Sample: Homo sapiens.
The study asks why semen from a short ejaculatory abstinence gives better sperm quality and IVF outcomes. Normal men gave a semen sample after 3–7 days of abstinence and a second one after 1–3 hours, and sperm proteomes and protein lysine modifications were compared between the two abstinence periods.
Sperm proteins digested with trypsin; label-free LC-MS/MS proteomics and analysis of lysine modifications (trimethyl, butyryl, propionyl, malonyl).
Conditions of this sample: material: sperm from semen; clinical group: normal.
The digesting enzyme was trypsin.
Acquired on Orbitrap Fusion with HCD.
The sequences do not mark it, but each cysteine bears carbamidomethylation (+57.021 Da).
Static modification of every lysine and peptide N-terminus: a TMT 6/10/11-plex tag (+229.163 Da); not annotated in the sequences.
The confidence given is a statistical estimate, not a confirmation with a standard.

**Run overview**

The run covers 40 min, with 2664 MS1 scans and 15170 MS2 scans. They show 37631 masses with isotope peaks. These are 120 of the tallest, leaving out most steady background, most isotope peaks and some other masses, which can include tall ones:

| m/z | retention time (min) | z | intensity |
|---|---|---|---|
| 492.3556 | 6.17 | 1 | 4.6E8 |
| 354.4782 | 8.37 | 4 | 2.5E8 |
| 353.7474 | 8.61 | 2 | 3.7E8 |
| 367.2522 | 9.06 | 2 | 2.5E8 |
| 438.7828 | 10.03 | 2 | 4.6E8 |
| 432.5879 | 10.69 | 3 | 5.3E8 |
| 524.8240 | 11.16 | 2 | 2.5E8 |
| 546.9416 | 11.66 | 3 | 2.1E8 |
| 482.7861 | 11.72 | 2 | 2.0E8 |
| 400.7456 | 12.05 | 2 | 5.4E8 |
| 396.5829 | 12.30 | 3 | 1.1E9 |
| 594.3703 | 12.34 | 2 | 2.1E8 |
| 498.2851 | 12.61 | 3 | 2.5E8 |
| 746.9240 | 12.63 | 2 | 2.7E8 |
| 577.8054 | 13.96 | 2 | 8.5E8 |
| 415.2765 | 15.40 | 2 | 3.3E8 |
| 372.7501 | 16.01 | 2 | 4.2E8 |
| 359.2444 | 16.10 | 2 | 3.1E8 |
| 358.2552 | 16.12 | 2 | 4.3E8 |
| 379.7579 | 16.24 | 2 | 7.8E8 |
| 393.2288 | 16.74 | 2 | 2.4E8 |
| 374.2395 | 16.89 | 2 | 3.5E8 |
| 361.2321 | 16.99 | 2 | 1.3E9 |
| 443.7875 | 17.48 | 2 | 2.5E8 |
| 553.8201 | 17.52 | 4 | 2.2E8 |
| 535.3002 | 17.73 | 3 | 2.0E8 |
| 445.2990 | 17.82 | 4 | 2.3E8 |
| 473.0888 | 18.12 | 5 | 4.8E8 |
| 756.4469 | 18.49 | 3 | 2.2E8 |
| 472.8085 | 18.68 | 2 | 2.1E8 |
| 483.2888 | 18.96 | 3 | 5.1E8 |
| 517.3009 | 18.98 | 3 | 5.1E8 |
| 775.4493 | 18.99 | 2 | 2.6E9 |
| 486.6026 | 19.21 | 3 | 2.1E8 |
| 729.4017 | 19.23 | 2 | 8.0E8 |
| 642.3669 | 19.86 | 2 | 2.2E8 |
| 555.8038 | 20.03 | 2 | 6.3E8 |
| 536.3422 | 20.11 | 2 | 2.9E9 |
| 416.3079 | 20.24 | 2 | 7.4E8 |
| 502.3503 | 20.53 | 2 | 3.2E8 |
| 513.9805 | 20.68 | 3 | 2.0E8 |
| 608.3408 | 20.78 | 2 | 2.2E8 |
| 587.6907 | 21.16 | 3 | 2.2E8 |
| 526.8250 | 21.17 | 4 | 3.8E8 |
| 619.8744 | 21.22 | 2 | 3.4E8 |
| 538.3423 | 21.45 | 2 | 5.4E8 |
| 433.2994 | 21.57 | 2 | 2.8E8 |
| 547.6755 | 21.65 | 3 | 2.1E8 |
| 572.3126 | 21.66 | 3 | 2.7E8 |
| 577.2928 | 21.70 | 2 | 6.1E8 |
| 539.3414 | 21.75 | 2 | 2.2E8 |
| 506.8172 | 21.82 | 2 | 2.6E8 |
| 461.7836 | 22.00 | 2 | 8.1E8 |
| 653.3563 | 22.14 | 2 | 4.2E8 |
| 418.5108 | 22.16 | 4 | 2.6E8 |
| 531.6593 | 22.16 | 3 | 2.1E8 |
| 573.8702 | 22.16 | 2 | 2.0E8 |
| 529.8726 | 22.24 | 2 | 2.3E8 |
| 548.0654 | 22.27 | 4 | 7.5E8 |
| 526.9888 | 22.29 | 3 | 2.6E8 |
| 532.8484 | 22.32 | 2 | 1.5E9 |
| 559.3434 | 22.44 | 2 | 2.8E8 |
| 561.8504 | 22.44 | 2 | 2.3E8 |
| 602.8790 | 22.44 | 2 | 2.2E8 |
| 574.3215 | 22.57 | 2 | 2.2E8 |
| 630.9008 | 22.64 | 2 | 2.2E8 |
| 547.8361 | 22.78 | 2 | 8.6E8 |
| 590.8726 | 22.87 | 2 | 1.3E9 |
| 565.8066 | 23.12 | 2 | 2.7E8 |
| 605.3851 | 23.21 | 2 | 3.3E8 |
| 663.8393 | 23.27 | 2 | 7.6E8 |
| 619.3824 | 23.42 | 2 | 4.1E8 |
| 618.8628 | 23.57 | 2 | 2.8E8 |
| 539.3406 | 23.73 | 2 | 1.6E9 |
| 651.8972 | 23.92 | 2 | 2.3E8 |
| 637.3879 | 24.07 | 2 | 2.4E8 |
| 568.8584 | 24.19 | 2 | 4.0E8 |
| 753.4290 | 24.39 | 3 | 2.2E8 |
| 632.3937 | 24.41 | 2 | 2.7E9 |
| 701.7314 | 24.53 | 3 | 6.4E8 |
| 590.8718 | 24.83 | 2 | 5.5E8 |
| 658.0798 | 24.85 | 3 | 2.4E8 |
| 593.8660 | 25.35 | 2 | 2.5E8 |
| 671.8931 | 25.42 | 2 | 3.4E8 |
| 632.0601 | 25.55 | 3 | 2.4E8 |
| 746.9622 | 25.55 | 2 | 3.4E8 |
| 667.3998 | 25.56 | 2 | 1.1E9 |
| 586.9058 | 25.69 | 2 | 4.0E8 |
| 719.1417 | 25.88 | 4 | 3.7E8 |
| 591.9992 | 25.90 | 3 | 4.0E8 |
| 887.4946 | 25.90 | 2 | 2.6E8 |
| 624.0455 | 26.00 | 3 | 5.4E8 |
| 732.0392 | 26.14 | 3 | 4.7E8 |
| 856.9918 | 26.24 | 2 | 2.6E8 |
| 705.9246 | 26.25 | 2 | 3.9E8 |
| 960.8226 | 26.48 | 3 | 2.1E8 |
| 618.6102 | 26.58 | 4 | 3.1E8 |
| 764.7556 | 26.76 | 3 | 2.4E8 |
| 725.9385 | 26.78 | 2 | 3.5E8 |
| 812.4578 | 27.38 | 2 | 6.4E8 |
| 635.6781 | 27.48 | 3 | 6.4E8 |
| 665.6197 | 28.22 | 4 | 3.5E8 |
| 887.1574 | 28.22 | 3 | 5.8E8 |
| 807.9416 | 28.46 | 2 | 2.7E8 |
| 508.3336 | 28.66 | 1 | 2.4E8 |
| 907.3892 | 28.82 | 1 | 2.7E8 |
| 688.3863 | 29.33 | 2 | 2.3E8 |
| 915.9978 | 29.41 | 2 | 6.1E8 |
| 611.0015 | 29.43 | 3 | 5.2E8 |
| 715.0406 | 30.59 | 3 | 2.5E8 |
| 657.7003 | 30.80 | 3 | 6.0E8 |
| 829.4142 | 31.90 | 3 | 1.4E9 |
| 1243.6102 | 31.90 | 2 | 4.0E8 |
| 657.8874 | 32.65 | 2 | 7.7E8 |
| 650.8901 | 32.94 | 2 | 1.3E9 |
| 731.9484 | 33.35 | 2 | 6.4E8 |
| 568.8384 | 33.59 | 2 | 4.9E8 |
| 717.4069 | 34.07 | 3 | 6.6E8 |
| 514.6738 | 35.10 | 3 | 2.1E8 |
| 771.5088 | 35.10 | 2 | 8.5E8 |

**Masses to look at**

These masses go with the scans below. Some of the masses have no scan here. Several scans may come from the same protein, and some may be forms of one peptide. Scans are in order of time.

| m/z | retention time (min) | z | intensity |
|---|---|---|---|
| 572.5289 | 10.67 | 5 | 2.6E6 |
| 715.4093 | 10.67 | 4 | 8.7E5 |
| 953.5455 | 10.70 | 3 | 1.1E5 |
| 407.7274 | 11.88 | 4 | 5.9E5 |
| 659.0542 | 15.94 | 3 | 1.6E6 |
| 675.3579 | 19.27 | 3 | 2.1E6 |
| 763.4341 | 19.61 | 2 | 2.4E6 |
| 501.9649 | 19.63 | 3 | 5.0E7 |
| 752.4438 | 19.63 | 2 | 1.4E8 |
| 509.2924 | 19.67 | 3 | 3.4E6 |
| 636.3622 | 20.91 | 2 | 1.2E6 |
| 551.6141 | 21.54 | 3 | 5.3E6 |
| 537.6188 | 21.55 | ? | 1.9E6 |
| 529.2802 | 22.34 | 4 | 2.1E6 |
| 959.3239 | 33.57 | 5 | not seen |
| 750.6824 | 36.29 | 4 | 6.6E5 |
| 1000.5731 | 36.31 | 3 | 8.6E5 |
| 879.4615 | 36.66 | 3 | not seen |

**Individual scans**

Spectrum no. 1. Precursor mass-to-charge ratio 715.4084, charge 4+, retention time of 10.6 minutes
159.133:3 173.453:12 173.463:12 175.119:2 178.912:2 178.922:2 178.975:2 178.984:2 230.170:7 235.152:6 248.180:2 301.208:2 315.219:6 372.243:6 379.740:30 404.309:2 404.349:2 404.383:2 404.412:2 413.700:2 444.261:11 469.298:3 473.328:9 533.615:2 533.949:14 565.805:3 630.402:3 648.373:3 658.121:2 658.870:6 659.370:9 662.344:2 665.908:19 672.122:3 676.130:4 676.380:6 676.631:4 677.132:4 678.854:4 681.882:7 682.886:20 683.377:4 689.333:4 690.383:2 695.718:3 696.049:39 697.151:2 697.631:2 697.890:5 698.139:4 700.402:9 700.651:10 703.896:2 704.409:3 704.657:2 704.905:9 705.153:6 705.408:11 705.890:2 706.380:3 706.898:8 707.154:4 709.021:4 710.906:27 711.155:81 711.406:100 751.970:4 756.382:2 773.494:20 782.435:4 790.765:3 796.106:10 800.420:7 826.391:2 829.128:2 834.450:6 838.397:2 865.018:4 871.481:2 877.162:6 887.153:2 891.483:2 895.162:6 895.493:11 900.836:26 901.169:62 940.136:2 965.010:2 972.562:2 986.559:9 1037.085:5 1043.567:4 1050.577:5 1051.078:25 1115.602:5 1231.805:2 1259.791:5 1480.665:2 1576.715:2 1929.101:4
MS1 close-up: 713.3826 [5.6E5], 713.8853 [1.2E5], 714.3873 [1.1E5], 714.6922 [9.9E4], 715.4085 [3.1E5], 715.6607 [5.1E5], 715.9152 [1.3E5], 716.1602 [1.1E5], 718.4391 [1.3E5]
Proposed peptide: KADKESRPENEEERPK (very strong)
Source protein: Protein XRP2 (RP2, O75695)
Fragment matches: cleaved tag = 230.170; y3++ = 315.219; y4++ = 379.740; y5++ = 444.261; y2 = 473.328; y11+++ = 533.949; y7++ = 565.805; b5++ = 630.402; y9++ = 678.854; y13+++ = 696.049; precursor-H2O++++ = 710.906; precursor-NH3++++ = 711.155; precursor-NH3++++ isotope = 711.406; b7++ = 751.970; b3 = 773.494; b14+++ = 796.106; y11++ = 800.420; b9++ = 865.018; b11++ = 986.559; y13++ = 1043.567; b12++ = 1051.078; b13++ = 1115.602; a5 = 1231.805; b5 = 1259.791

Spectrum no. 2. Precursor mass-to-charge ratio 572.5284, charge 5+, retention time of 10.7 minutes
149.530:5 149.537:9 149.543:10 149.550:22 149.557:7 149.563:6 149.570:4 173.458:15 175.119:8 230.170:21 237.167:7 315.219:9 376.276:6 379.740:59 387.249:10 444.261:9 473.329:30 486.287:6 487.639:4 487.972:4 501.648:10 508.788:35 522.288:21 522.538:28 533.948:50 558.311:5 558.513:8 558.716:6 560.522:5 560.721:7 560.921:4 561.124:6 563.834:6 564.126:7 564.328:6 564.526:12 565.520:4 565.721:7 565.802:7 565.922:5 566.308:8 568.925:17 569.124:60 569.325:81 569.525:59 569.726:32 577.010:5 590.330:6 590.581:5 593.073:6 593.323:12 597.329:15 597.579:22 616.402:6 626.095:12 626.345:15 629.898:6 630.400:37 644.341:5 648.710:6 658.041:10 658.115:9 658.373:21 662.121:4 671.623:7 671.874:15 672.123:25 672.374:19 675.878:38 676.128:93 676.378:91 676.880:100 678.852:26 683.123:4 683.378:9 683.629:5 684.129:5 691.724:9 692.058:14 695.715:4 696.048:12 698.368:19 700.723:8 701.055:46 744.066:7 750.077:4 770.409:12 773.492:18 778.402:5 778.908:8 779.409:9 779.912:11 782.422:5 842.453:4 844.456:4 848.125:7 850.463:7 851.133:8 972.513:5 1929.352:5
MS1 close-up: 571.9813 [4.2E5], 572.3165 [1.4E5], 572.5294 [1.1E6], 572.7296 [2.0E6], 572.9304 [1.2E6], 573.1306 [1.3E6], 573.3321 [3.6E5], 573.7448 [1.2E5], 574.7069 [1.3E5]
Same neutral mass as scan 1, at another charge and at about the same time. Shared peaks include scan 1's y2, y3++, y4++, y5++, y7++, y9++, y11+++ and y13+++.
Proposed peptide: KADKESRPENEEERPK (very strong)
Source protein: Protein XRP2 (RP2, O75695)
Fragment matches: cleaved tag = 230.170; y2++ = 237.167; y3++ = 315.219; y1 = 376.276; y4++ = 379.740; b3++ = 387.249; y5++ = 444.261; y2 = 473.329; b7+++ = 501.648; y6++ = 508.788; y11+++ = 533.948; y7++ = 565.802; y7++ isotope = 566.308; precursor-H2O^5 = 568.925; precursor-NH3^5 = 569.124; precursor-NH3^5 isotope = 569.325; precursor-NH3^5 2nd isotope = 569.525; precursor-NH3^5 3rd isotope = 569.726; b9+++ = 577.010; b5++ = 630.400; b11+++ = 658.041; b11+++ isotope = 658.373; y9++ = 678.852; y13+++ = 696.048; b12+++ = 701.055; b13+++ = 744.066; b3 = 773.492

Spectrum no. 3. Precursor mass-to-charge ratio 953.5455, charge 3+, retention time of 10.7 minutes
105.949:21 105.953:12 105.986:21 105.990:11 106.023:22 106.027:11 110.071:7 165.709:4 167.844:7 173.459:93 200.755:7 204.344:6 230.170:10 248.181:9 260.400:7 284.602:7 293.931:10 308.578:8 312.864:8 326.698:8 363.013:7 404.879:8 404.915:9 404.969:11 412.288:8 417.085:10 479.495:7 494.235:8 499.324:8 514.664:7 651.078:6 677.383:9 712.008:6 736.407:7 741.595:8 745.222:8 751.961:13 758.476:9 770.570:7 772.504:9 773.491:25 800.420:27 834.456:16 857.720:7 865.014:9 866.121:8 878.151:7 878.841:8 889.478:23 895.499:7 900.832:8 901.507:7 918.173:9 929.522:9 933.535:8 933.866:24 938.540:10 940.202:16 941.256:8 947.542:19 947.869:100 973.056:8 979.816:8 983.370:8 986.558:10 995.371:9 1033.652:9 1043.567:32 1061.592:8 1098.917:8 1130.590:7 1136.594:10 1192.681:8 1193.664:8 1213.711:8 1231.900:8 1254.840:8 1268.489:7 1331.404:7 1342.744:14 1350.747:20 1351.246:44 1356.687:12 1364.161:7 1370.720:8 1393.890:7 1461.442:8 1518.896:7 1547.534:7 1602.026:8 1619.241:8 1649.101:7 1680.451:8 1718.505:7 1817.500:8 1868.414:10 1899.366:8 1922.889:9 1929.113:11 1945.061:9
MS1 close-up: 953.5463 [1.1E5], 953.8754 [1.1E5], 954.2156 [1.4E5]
Same neutral mass as scan 1, in a different charge state and at about the same time. Recurring here: that scan's b3, b7++, b9++, b11++, y11++ and y13++.
Proposed peptide: KADKESRPENEEERPK (very strong)
Source protein: Protein XRP2 (RP2, O75695)
Fragment matches: cleaved tag = 230.170; b7++ = 751.961; y4 = 758.476; b3 = 773.491; y11++ = 800.420; b9++ = 865.014; precursor-H2O+++ = 947.542; precursor-NH3+++ = 947.869; b11++ = 986.558; y13++ = 1043.567; y7 = 1130.590; y15++ = 1136.594; b14++ = 1193.664; y9 = 1356.687

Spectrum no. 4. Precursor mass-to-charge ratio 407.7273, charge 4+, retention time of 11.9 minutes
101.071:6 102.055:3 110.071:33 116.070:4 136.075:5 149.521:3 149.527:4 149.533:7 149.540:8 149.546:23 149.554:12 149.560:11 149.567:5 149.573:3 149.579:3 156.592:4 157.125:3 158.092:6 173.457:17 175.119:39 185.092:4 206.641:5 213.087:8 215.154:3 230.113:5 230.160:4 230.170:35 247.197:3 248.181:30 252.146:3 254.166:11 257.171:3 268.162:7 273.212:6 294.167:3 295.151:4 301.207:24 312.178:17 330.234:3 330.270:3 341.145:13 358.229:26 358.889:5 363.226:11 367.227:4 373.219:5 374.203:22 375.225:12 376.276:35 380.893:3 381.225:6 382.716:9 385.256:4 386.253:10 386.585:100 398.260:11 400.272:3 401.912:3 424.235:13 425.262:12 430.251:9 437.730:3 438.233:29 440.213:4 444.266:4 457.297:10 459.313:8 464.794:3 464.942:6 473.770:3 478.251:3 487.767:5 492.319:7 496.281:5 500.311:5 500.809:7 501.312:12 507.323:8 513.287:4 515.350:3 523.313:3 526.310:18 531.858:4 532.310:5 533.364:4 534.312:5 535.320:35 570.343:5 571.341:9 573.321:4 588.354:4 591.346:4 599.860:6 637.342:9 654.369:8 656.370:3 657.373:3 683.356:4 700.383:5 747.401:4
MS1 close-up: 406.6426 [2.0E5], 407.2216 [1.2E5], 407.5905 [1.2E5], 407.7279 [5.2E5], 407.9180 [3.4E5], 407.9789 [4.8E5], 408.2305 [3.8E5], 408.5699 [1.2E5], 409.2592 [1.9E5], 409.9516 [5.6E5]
Proposed peptide: APHPDQVQTLHR (very strong)
Source protein: Leucine-rich repeat-containing protein 37B (LRRC37B, Q96QE4)
Fragment matches: imm. Q = 101.071; imm. H = 110.071; y2++ = 156.592; y1-NH3 = 158.092; y1 = 175.119; cleaved tag = 230.170; b3++ = 268.162; a1 = 273.212; y2-H2O = 294.167; y2-NH3 = 295.151; b1 = 301.207; y2 = 312.178; internal PDQ = 341.145; b5++ = 374.203; b2 = 398.260; y3 = 425.262; b6++ = 438.233; internal PDQV = 440.213; b7++ = 487.767; a3 = 507.323; y4 = 526.310; b3 = 535.320; y5-NH3 = 637.342; y5 = 654.369; b5 = 747.401

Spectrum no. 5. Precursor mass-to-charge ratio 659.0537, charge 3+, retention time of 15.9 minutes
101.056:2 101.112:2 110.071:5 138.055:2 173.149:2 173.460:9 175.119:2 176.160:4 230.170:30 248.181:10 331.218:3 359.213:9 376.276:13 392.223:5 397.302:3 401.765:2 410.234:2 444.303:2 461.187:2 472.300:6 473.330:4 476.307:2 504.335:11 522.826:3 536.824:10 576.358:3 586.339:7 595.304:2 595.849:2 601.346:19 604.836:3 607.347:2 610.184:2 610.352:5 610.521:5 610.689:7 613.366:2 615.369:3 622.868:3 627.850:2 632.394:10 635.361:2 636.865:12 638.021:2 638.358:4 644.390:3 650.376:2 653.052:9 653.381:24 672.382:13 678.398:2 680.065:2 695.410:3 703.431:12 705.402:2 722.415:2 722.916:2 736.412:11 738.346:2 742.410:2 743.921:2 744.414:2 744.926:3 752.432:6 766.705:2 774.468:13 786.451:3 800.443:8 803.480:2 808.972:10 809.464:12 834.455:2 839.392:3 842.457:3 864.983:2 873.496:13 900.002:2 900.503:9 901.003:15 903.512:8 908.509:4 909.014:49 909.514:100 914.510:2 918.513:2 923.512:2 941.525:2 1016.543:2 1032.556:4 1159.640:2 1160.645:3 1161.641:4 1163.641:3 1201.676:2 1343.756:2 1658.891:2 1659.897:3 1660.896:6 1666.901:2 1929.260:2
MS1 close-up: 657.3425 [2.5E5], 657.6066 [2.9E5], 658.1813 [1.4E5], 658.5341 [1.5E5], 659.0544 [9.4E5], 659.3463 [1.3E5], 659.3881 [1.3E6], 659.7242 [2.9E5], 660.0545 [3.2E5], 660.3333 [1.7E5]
Proposed peptide: ELNKEEAAQQK (very strong)
Source protein: Protein MON2 homolog (MON2, Q7Z3U7)
Fragment matches: cleaved tag = 230.170; a1 = 331.218; b1 = 359.213; y1 = 376.276; a2 = 444.303; b2 = 472.300; y2 = 504.335; b5++ = 536.824; b3 = 586.339; b6++ = 601.346; y3-NH3 = 615.369; y3 = 632.394; b7++ = 636.865; precursor-H2O+++ = 653.052; precursor-NH3+++ = 653.381; b8++ = 672.382; y8++ = 695.410; y4 = 703.431; b9++ = 736.412; y9-NH3++ = 743.921; y9++ = 752.432; y5 = 774.468; b10++ = 800.443; y10++ = 808.972; y6 = 903.512; y7 = 1032.556; b6 = 1201.676; b8 = 1343.756
Likely also present: FVHEAEK/2 at m/z 659.38, with b2 = 476.307; y3 = 576.358; b3 = 613.366; y4 = 705.402; b4 = 742.410; y5 = 842.457; y6 = 941.525

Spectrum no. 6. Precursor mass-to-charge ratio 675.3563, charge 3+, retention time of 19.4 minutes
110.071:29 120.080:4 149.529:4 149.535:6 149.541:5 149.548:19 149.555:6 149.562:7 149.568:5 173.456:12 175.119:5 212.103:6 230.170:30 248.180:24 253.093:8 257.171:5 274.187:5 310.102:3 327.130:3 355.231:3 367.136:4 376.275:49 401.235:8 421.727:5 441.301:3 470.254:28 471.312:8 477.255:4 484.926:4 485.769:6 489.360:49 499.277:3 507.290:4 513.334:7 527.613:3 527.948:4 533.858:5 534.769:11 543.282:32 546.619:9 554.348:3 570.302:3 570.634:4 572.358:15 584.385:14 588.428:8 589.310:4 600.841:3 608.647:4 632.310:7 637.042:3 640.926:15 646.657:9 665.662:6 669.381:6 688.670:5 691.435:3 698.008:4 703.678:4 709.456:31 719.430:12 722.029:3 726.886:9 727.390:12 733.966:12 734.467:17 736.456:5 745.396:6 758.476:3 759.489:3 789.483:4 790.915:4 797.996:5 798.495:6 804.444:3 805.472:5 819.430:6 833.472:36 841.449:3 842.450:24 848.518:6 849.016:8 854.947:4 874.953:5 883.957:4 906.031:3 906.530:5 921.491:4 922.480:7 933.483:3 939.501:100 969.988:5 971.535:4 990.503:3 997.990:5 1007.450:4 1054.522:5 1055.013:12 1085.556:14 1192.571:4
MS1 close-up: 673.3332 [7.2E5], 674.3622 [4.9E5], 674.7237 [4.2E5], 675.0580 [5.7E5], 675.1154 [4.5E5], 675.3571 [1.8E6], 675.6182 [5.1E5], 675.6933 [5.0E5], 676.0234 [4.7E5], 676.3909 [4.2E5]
Proposed peptide: AGLTFNHDPPLSQNQR (very strong)
Source protein: Protein MON2 homolog (MON2, Q7Z3U7)
Fragment matches: imm. H = 110.071; imm. F = 120.080; y1 = 175.119; cleaved tag = 230.170; internal NHD = 367.136; y7++ = 421.727; y8++ = 470.254; b3 = 471.312; b7-NH3++ = 477.255; b7++ = 485.769; b8-NH3++ = 534.769; b8++ = 543.282; b4-H2O = 554.348; b4 = 572.358; y5 = 632.310; a5 = 691.435; b5 = 719.430; y6-H2O = 727.390; y6 = 745.396; a6 = 805.472; b6 = 833.472; y7 = 842.450; y8-H2O = 921.491; y8-NH3 = 922.480; y8 = 939.501; y9 = 1054.522; b8 = 1085.556

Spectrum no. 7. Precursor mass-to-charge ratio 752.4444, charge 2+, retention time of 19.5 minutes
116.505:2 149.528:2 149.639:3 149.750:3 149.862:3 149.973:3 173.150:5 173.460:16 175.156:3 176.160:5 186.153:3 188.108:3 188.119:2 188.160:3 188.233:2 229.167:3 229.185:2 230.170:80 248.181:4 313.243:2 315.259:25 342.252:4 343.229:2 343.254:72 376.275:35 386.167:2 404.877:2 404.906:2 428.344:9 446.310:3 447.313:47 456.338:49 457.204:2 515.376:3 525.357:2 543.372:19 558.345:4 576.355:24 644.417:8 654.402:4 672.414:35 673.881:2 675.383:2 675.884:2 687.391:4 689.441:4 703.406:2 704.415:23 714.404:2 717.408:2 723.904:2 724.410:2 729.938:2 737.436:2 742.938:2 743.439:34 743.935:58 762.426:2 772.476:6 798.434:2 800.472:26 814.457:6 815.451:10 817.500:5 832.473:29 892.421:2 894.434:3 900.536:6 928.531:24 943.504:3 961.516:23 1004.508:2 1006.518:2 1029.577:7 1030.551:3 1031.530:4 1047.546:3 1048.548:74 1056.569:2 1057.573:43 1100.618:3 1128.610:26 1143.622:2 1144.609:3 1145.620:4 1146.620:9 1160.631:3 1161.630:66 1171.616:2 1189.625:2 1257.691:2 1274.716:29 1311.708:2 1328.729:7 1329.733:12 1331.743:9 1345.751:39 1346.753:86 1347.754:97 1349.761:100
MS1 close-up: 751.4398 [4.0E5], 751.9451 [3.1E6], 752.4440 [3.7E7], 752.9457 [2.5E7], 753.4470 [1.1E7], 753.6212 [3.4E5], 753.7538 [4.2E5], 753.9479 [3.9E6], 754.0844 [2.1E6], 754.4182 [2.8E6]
Proposed peptide: LLSEQQEAK (very strong)
Source protein: Leucine-rich repeat-containing protein 37B (LRRC37B, Q96QE4)
Fragment matches: cleaved tag = 230.170; a1 = 315.259; b1 = 343.254; y1 = 376.275; internal EQQ = 386.167; a2 = 428.344; y2 = 447.313; b2 = 456.338; internal QQEA = 457.204; a3 = 515.376; b3-H2O = 525.357; b3 = 543.372; y3-H2O = 558.345; y3 = 576.355; a4 = 644.417; b4-H2O = 654.402; b4 = 672.414; y4-NH3 = 687.391; y4 = 704.415; precursor-H2O++ = 743.439; precursor-NH3++ = 743.935; a5 = 772.476; b5 = 800.472; y5-H2O = 814.457; y5-NH3 = 815.451; y5 = 832.473; a6 = 900.536; b6 = 928.531; y6-H2O = 943.504; y6 = 961.516; a7 = 1029.577; y7-NH3 = 1031.530; y7 = 1048.548; b7 = 1057.573; a8 = 1100.618; b8 = 1128.610; y8-H2O = 1143.622; y8-NH3 = 1144.609; y8 = 1161.630

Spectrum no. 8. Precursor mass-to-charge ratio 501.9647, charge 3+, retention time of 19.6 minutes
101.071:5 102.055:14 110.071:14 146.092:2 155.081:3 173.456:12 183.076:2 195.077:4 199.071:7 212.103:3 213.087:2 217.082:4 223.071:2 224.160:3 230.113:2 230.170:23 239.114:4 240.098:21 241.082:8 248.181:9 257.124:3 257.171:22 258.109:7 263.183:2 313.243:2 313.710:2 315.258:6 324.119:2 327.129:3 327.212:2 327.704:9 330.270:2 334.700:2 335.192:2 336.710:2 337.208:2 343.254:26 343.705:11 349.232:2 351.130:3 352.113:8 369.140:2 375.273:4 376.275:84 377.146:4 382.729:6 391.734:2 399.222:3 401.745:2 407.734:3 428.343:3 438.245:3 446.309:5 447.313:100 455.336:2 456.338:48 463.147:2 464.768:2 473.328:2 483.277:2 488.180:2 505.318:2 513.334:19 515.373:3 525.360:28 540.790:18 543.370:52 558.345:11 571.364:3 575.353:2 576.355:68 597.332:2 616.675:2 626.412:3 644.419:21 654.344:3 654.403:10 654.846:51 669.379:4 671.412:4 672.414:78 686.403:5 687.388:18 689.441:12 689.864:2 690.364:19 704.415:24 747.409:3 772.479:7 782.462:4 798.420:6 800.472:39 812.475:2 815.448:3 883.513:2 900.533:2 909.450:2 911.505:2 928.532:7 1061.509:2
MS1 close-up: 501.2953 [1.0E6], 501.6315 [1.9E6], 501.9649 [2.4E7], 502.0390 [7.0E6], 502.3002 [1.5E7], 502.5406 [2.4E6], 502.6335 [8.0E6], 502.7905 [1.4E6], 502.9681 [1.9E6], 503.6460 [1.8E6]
Same neutral mass as scan 7, at another charge and at about the same time. Recurring here: scan 7's b3, b4, b5, b6, y1, y2, y3 and y4.
Proposed peptide: LLSEQQEAK (very strong)
Source protein: Leucine-rich repeat-containing protein 37B (LRRC37B, Q96QE4)
Fragment matches: imm. Q = 101.071; imm. E = 102.055; internal SE-H2O = 199.071; internal SE = 217.082; y2++ = 224.160; internal EQ-CO = 230.113; cleaved tag = 230.170; internal EQ-H2O = 240.098; internal QQ = 257.124; internal EQ = 258.109; a1 = 315.258; b1 = 343.254; y4-H2O++ = 343.705; y1 = 376.275; y5-H2O++ = 407.734; a2 = 428.343; y2 = 447.313; b2 = 456.338; a3 = 515.373; b3-H2O = 525.360; b3 = 543.370; y3-H2O = 558.345; y3 = 576.355; a4 = 644.419; b4-H2O = 654.403; b4 = 672.414; y4-H2O = 686.403; y4-NH3 = 687.388; y4 = 704.415; a5 = 772.479; b5-H2O = 782.462; b5 = 800.472; y5-NH3 = 815.448; a6 = 900.533; b6-NH3 = 911.505; b6 = 928.532

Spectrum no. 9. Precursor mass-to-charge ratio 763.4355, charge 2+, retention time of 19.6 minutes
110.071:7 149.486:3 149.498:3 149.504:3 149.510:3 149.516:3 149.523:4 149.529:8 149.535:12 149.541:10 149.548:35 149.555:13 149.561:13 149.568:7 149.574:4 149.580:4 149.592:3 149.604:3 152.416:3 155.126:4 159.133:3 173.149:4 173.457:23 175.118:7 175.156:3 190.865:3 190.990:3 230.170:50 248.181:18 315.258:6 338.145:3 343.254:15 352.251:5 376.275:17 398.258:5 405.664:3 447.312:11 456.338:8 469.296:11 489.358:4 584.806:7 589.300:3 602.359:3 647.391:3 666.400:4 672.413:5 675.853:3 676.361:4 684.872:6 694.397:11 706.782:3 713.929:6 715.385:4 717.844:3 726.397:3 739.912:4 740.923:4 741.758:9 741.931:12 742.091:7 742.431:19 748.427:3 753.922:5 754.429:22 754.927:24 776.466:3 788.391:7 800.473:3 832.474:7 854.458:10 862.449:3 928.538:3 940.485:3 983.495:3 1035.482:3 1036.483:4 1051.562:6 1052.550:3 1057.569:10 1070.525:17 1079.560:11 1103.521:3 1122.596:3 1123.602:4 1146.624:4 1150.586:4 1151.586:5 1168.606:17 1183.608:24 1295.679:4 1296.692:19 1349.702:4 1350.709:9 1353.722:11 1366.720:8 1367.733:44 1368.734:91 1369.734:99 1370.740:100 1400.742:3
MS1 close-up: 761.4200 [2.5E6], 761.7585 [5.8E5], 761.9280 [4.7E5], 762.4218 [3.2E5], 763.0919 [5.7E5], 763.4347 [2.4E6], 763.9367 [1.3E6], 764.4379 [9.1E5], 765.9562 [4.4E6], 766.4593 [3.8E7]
Relative to scan 7, the neutral mass is about 21.98 Da heavier. The peaks in common include scan 7's b1, b2, b4, b5, b6, y1 and y2. Shifted by that mass: that scan's b7 to 1079.560, b8 to 1150.586, y4 to 726.397, y5 to 854.458, y6 to 983.495.
Proposed peptide: LLSEQQEAK and a sodium ion in place of a proton (+21.982 Da), position not fixed by the fragments (strong)
Source protein: Leucine-rich repeat-containing protein 37B (LRRC37B, Q96QE4)
Fragment matches: cleaved tag = 230.170; a1 = 315.258; b1 = 343.254; y1 = 376.275; y2 = 447.312; b2 = 456.338; b4 = 672.413; y4 = 726.397; precursor-H2O++ = 754.429; precursor-NH3++ = 754.927; b5 = 800.473; y5 = 854.458; b6 = 928.538; y6 = 983.495; a7 = 1051.562; y7 = 1070.525; b7 = 1079.560; a8 = 1122.596; a8 isotope = 1123.602; b8 = 1150.586; b8 isotope = 1151.586; y8 = 1183.608

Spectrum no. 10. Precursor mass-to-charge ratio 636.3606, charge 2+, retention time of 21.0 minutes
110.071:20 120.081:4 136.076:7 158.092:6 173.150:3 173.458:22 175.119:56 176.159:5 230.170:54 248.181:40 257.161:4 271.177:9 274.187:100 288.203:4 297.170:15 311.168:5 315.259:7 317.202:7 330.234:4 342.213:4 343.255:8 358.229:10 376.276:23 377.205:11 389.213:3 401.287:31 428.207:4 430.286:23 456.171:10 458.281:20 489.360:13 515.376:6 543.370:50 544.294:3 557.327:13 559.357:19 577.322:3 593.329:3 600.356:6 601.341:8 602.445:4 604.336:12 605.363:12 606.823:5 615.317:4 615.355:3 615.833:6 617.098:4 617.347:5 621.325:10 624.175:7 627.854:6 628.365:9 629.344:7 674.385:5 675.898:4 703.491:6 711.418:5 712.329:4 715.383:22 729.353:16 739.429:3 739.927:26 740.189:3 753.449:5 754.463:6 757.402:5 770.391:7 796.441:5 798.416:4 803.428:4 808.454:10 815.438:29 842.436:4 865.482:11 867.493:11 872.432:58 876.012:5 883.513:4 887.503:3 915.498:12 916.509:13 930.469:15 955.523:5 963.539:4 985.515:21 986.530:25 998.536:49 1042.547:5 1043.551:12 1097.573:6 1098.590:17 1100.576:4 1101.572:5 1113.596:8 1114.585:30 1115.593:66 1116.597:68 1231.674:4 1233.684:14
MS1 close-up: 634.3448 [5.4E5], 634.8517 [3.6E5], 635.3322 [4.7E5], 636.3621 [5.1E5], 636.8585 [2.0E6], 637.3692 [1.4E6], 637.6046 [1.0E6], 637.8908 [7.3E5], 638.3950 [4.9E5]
Proposed peptide: SLIPNEDVR (very strong)
Source protein: Leucine-rich repeat-containing protein 37B (LRRC37B, Q96QE4)
Fragment matches: y1-NH3 = 158.092; y1 = 175.119; cleaved tag = 230.170; y2-NH3 = 257.161; y2 = 274.187; b1 = 317.202; y3 = 389.213; b2 = 430.286; internal PNED = 456.171; a3 = 515.376; b3 = 543.370; precursor-NH3++ = 627.854; y6-NH3 = 712.329; y6 = 729.353; b5 = 754.463; y7 = 842.436; b6 = 883.513; y8 = 955.523; b7 = 998.536

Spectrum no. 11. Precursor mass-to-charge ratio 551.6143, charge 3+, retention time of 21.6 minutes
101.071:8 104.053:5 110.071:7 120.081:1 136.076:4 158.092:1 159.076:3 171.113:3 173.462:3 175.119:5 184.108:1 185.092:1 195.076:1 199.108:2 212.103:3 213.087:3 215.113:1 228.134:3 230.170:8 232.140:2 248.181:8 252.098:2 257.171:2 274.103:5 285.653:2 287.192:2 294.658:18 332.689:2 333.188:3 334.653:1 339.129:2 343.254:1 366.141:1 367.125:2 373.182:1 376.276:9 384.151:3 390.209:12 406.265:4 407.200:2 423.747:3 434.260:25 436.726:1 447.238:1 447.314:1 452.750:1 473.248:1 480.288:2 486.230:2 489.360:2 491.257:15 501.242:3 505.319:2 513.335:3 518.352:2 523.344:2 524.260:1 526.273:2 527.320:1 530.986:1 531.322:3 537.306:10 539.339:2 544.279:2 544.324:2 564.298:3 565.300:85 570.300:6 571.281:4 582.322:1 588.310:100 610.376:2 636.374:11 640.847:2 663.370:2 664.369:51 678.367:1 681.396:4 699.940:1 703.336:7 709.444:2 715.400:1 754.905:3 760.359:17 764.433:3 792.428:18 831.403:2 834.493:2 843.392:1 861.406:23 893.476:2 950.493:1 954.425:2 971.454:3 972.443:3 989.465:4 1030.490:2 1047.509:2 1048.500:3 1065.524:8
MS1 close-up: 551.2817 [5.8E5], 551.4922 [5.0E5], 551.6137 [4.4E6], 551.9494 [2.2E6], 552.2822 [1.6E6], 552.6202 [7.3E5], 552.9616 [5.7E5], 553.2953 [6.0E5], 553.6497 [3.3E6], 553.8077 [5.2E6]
Proposed peptide: GFMVQTGDPTGTGR (very strong)
Source protein: Peptidyl-prolyl cis-trans isomerase-like 3 (PPIL3, Q9H2H8)
Fragment matches: imm. Q = 101.071; imm. M = 104.053; imm. F = 120.081; y1-NH3 = 158.092; internal TG = 159.076; internal PT-CO = 171.113; y1 = 175.119; internal DP-CO = 185.092; internal PT = 199.108; internal DP = 213.087; y2-NH3 = 215.113; internal VQ = 228.134; cleaved tag = 230.170; y2 = 232.140; internal TGD = 274.103; y6-H2O++ = 285.653; b1 = 287.192; y6++ = 294.658; y3 = 333.188; y4-NH3 = 373.182; y4 = 390.209; a2 = 406.265; b2 = 434.260; y5-H2O = 473.248; y10-H2O++ = 486.230; y5 = 491.257; a3 = 537.306; b3 = 565.300; y6-H2O = 570.300; y6-NH3 = 571.281; y6 = 588.310; a4 = 636.374; b4 = 664.369; y7 = 703.336; y8 = 760.359; a5 = 764.433; b5 = 792.428; y9-H2O = 843.392; y9 = 861.406; b6 = 893.476; b7 = 950.493; y10-H2O = 971.454; y10-NH3 = 972.443; y10 = 989.465; b8-H2O = 1047.509; b8-NH3 = 1048.500; b8 = 1065.524

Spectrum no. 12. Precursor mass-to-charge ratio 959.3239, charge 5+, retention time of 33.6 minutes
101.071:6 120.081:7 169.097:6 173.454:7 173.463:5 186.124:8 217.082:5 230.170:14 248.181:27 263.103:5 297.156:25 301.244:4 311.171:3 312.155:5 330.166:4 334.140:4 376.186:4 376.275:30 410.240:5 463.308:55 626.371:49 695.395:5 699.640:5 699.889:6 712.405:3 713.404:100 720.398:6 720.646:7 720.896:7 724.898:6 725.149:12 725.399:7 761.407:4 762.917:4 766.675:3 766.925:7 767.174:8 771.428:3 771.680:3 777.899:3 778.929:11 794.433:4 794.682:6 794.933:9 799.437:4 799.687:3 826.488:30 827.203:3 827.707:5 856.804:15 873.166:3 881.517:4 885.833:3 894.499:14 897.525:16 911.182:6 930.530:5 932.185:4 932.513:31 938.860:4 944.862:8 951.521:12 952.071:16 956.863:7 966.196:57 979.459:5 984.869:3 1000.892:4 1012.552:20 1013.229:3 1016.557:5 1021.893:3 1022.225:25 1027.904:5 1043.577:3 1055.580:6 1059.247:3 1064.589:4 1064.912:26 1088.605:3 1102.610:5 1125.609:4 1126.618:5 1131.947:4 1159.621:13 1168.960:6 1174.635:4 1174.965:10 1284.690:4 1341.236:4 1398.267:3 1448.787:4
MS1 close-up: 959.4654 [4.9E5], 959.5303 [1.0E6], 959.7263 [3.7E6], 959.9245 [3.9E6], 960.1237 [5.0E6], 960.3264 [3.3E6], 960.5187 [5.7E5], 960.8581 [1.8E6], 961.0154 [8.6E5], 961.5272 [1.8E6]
Proposed peptide: not identified

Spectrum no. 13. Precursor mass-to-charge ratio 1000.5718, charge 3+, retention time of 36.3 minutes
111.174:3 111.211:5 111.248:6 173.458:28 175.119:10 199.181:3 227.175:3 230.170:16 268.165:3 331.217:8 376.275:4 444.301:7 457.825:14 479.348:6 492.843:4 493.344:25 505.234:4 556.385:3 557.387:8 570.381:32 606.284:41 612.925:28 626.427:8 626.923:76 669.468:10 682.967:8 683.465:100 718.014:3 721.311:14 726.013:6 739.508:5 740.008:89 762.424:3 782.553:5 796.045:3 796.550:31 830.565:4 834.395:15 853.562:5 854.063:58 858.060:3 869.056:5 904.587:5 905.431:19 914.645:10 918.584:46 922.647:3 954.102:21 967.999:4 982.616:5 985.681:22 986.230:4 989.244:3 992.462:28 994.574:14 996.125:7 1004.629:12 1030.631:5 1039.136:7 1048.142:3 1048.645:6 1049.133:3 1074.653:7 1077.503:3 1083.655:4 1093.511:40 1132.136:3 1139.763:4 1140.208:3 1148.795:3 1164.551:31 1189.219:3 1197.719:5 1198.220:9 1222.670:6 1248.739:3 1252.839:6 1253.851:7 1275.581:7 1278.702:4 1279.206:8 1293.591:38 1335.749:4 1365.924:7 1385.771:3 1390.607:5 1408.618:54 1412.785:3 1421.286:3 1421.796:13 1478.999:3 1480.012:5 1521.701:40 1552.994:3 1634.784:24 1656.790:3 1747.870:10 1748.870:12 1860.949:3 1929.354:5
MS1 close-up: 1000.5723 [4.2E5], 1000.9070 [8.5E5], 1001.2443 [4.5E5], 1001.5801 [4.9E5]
Proposed peptide: TILKAPGIILLDEATSALDTSNER (very strong)
Source protein: ATP-binding cassette sub-family B member 6 (ABCB6, Q9NP58)
Fragment matches: y1 = 175.119; internal IL-CO = 199.181; internal IL = 227.175; cleaved tag = 230.170; internal PGI = 268.165; b1 = 331.217; b2 = 444.301; b4++ = 457.825; b5++ = 493.344; y4 = 505.234; b3 = 557.387; b7++ = 570.381; y5 = 606.284; b8++ = 626.923; b9++ = 683.465; y6 = 721.311; b10++ = 740.008; b11++ = 796.550; y7 = 834.395; b12++ = 854.063; y8 = 905.431; b4 = 914.645; b13++ = 918.584; b14++ = 954.102; b5 = 985.681; y9 = 992.462; precursor-H2O+++ = 994.574; b15++ = 1004.629; b16-H2O++ = 1039.136; b16++ = 1048.142; b16++ isotope = 1048.645; b17-H2O++ = 1074.653; b17++ = 1083.655; y10 = 1093.511; b7 = 1139.763; b18++ = 1140.208; y11 = 1164.551; b19++ = 1197.719; b19++ isotope = 1198.220; b8 = 1252.839; b8 isotope = 1253.851; y12-H2O = 1275.581; y22++ = 1278.702; y22++ isotope = 1279.206; y12 = 1293.591; b9 = 1365.924; y13-H2O = 1390.607; y13 = 1408.618; b10 = 1478.999; b10 isotope = 1480.012; y14 = 1521.701; y15 = 1634.784; y16 = 1747.870; y16 isotope = 1748.870; y17 = 1860.949

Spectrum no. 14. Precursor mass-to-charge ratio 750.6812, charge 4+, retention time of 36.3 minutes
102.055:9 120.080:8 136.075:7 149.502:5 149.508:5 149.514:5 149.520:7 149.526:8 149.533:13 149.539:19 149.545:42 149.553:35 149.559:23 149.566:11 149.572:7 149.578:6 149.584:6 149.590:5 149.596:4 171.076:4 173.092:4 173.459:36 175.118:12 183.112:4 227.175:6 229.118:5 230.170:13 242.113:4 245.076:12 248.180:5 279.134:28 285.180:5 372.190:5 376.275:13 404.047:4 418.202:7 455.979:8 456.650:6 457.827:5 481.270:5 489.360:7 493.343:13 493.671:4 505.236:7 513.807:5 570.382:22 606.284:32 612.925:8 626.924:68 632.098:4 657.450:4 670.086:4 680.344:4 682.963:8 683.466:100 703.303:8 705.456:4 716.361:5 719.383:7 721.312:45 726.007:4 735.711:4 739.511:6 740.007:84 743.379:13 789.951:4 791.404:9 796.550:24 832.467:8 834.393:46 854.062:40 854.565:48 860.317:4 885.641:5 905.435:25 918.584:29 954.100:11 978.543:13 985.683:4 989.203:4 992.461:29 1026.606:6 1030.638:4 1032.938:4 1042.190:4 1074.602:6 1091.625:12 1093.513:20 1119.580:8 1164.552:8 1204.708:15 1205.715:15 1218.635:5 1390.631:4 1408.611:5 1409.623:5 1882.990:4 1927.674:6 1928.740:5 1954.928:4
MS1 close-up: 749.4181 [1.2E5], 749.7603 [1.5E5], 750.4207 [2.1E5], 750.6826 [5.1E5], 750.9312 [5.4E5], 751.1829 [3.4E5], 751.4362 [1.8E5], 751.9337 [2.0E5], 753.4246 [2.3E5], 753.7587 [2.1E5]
Same neutral mass as scan 13, in a different charge state and at about the same time. The peaks in common include scan 13's y5, y6, y7, y8, y9, y10, y11 and y13.
Proposed peptide: TILKAPGIILLDEATSALDTSNER (very strong)
Source protein: ATP-binding cassette sub-family B member 6 (ABCB6, Q9NP58)
Fragment matches: imm. E = 102.055; internal AT = 173.092; y1 = 175.118; internal IL = 227.175; internal LD = 229.118; cleaved tag = 230.170; internal DE = 245.076; y3 = 418.202; b4++ = 457.827; b5++ = 493.343; y4 = 505.236; b7++ = 570.382; y5 = 606.284; b8++ = 626.924; b9++ = 683.466; y6-H2O = 703.303; y6 = 721.312; b10++ = 740.007; b11++ = 796.550; y7 = 834.393; b12++ = 854.062; b12++ isotope = 854.565; y8 = 905.435; b13++ = 918.584; b14++ = 954.100; b5 = 985.683; y9 = 992.461; y10 = 1093.513; y11 = 1164.552; y13 = 1408.611; y13 isotope = 1409.623

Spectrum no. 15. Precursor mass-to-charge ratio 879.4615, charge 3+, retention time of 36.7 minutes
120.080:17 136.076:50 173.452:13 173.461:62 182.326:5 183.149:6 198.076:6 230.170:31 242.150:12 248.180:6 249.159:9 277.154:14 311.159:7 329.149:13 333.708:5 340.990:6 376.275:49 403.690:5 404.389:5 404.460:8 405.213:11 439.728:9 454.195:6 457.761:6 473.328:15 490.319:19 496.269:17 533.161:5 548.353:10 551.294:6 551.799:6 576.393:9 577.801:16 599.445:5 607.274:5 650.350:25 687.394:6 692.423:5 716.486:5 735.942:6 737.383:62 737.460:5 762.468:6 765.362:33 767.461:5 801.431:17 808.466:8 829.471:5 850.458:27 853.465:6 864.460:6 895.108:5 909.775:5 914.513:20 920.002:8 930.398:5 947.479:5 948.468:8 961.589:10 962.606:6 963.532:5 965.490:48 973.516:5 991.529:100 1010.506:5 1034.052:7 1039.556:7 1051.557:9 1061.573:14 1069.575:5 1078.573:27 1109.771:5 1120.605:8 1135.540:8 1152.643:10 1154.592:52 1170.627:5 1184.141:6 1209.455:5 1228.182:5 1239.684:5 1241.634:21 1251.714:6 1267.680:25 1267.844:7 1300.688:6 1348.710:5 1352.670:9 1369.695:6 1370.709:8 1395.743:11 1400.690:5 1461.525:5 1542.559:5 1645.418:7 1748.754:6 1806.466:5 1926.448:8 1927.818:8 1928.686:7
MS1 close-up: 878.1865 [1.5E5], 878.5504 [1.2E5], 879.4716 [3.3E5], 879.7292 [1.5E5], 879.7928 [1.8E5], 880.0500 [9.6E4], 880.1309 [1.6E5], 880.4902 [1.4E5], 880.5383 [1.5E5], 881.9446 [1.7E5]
Proposed peptide: DSFEGLLYLQYLDLSCNK (very strong)
Source protein: Leucine-rich repeat-containing protein 37B (LRRC37B, Q96QE4)
Fragment matches: imm. F = 120.080; imm. Y = 136.076; cleaved tag = 230.170; internal LQ = 242.150; internal LY-CO = 249.159; internal LY = 277.154; y1 = 376.275; internal YLQ = 405.213; y2 = 490.319; a3 = 551.294; y3 = 650.350; y4 = 737.383; b5 = 765.362; y5 = 850.458; y6-H2O = 947.479; y6-NH3 = 948.468; a7 = 963.532; y6 = 965.490; b7-H2O = 973.516; b7 = 991.529; y7 = 1078.573; b8 = 1154.592; a9 = 1239.684; y8 = 1241.634; b9 = 1267.680; y9-NH3 = 1352.670; y9 = 1369.695; y9 isotope = 1370.709; b10 = 1395.743

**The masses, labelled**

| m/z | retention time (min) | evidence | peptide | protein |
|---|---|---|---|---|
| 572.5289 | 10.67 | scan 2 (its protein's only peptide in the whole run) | KADKESRPENEEERPK | RP2 (rests on one peptide) |
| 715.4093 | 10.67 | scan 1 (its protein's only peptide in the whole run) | KADKESRPENEEERPK | RP2 (rests on one peptide) |
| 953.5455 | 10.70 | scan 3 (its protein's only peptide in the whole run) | KADKESRPENEEERPK | RP2 (rests on one peptide) |
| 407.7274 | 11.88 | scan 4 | APHPDQVQTLHR | LRRC37B |
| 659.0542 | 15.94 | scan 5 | ELNKEEAAQQK | MON2 |
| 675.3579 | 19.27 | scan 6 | AGLTFNHDPPLSQNQR | MON2 |
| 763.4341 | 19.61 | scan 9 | LLSEQQEAK with a sodium ion in place of a proton (+21.982 Da); the site is not settled | LRRC37B |
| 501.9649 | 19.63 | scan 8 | LLSEQQEAK | LRRC37B |
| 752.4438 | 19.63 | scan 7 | LLSEQQEAK | LRRC37B |
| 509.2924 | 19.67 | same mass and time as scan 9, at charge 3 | LLSEQQEAK + a sodium ion in place of a proton (+21.982 Da) (site open) | LRRC37B |
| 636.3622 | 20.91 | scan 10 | SLIPNEDVR | LRRC37B |
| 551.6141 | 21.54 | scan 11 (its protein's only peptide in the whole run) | GFMVQTGDPTGTGR | PPIL3 (rests on one peptide) |
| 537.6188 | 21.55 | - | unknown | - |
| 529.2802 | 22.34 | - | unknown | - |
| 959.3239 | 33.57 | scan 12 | unknown | - |
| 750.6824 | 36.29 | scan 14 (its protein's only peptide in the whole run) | TILKAPGIILLDEATSALDTSNER | ABCB6 (rests on one peptide) |
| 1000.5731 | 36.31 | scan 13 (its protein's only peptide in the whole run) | TILKAPGIILLDEATSALDTSNER | ABCB6 (rests on one peptide) |
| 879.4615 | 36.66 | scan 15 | DSFEGLLYLQYLDLSCNK | LRRC37B |

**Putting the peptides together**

- Scans 4, 7, 8, 9, 10 and 15: 4 peptides of Leucine-rich repeat-containing protein 37B (LRRC37B, Q96QE4). These scans cover residues 472-483, 597-614, 808-816 and 852-860 of its 947 residues.
- Scans 5 and 6: 2 peptides of Protein MON2 homolog (MON2, Q7Z3U7). These scans cover residues 845-860 and 989-999 of its 1717 residues.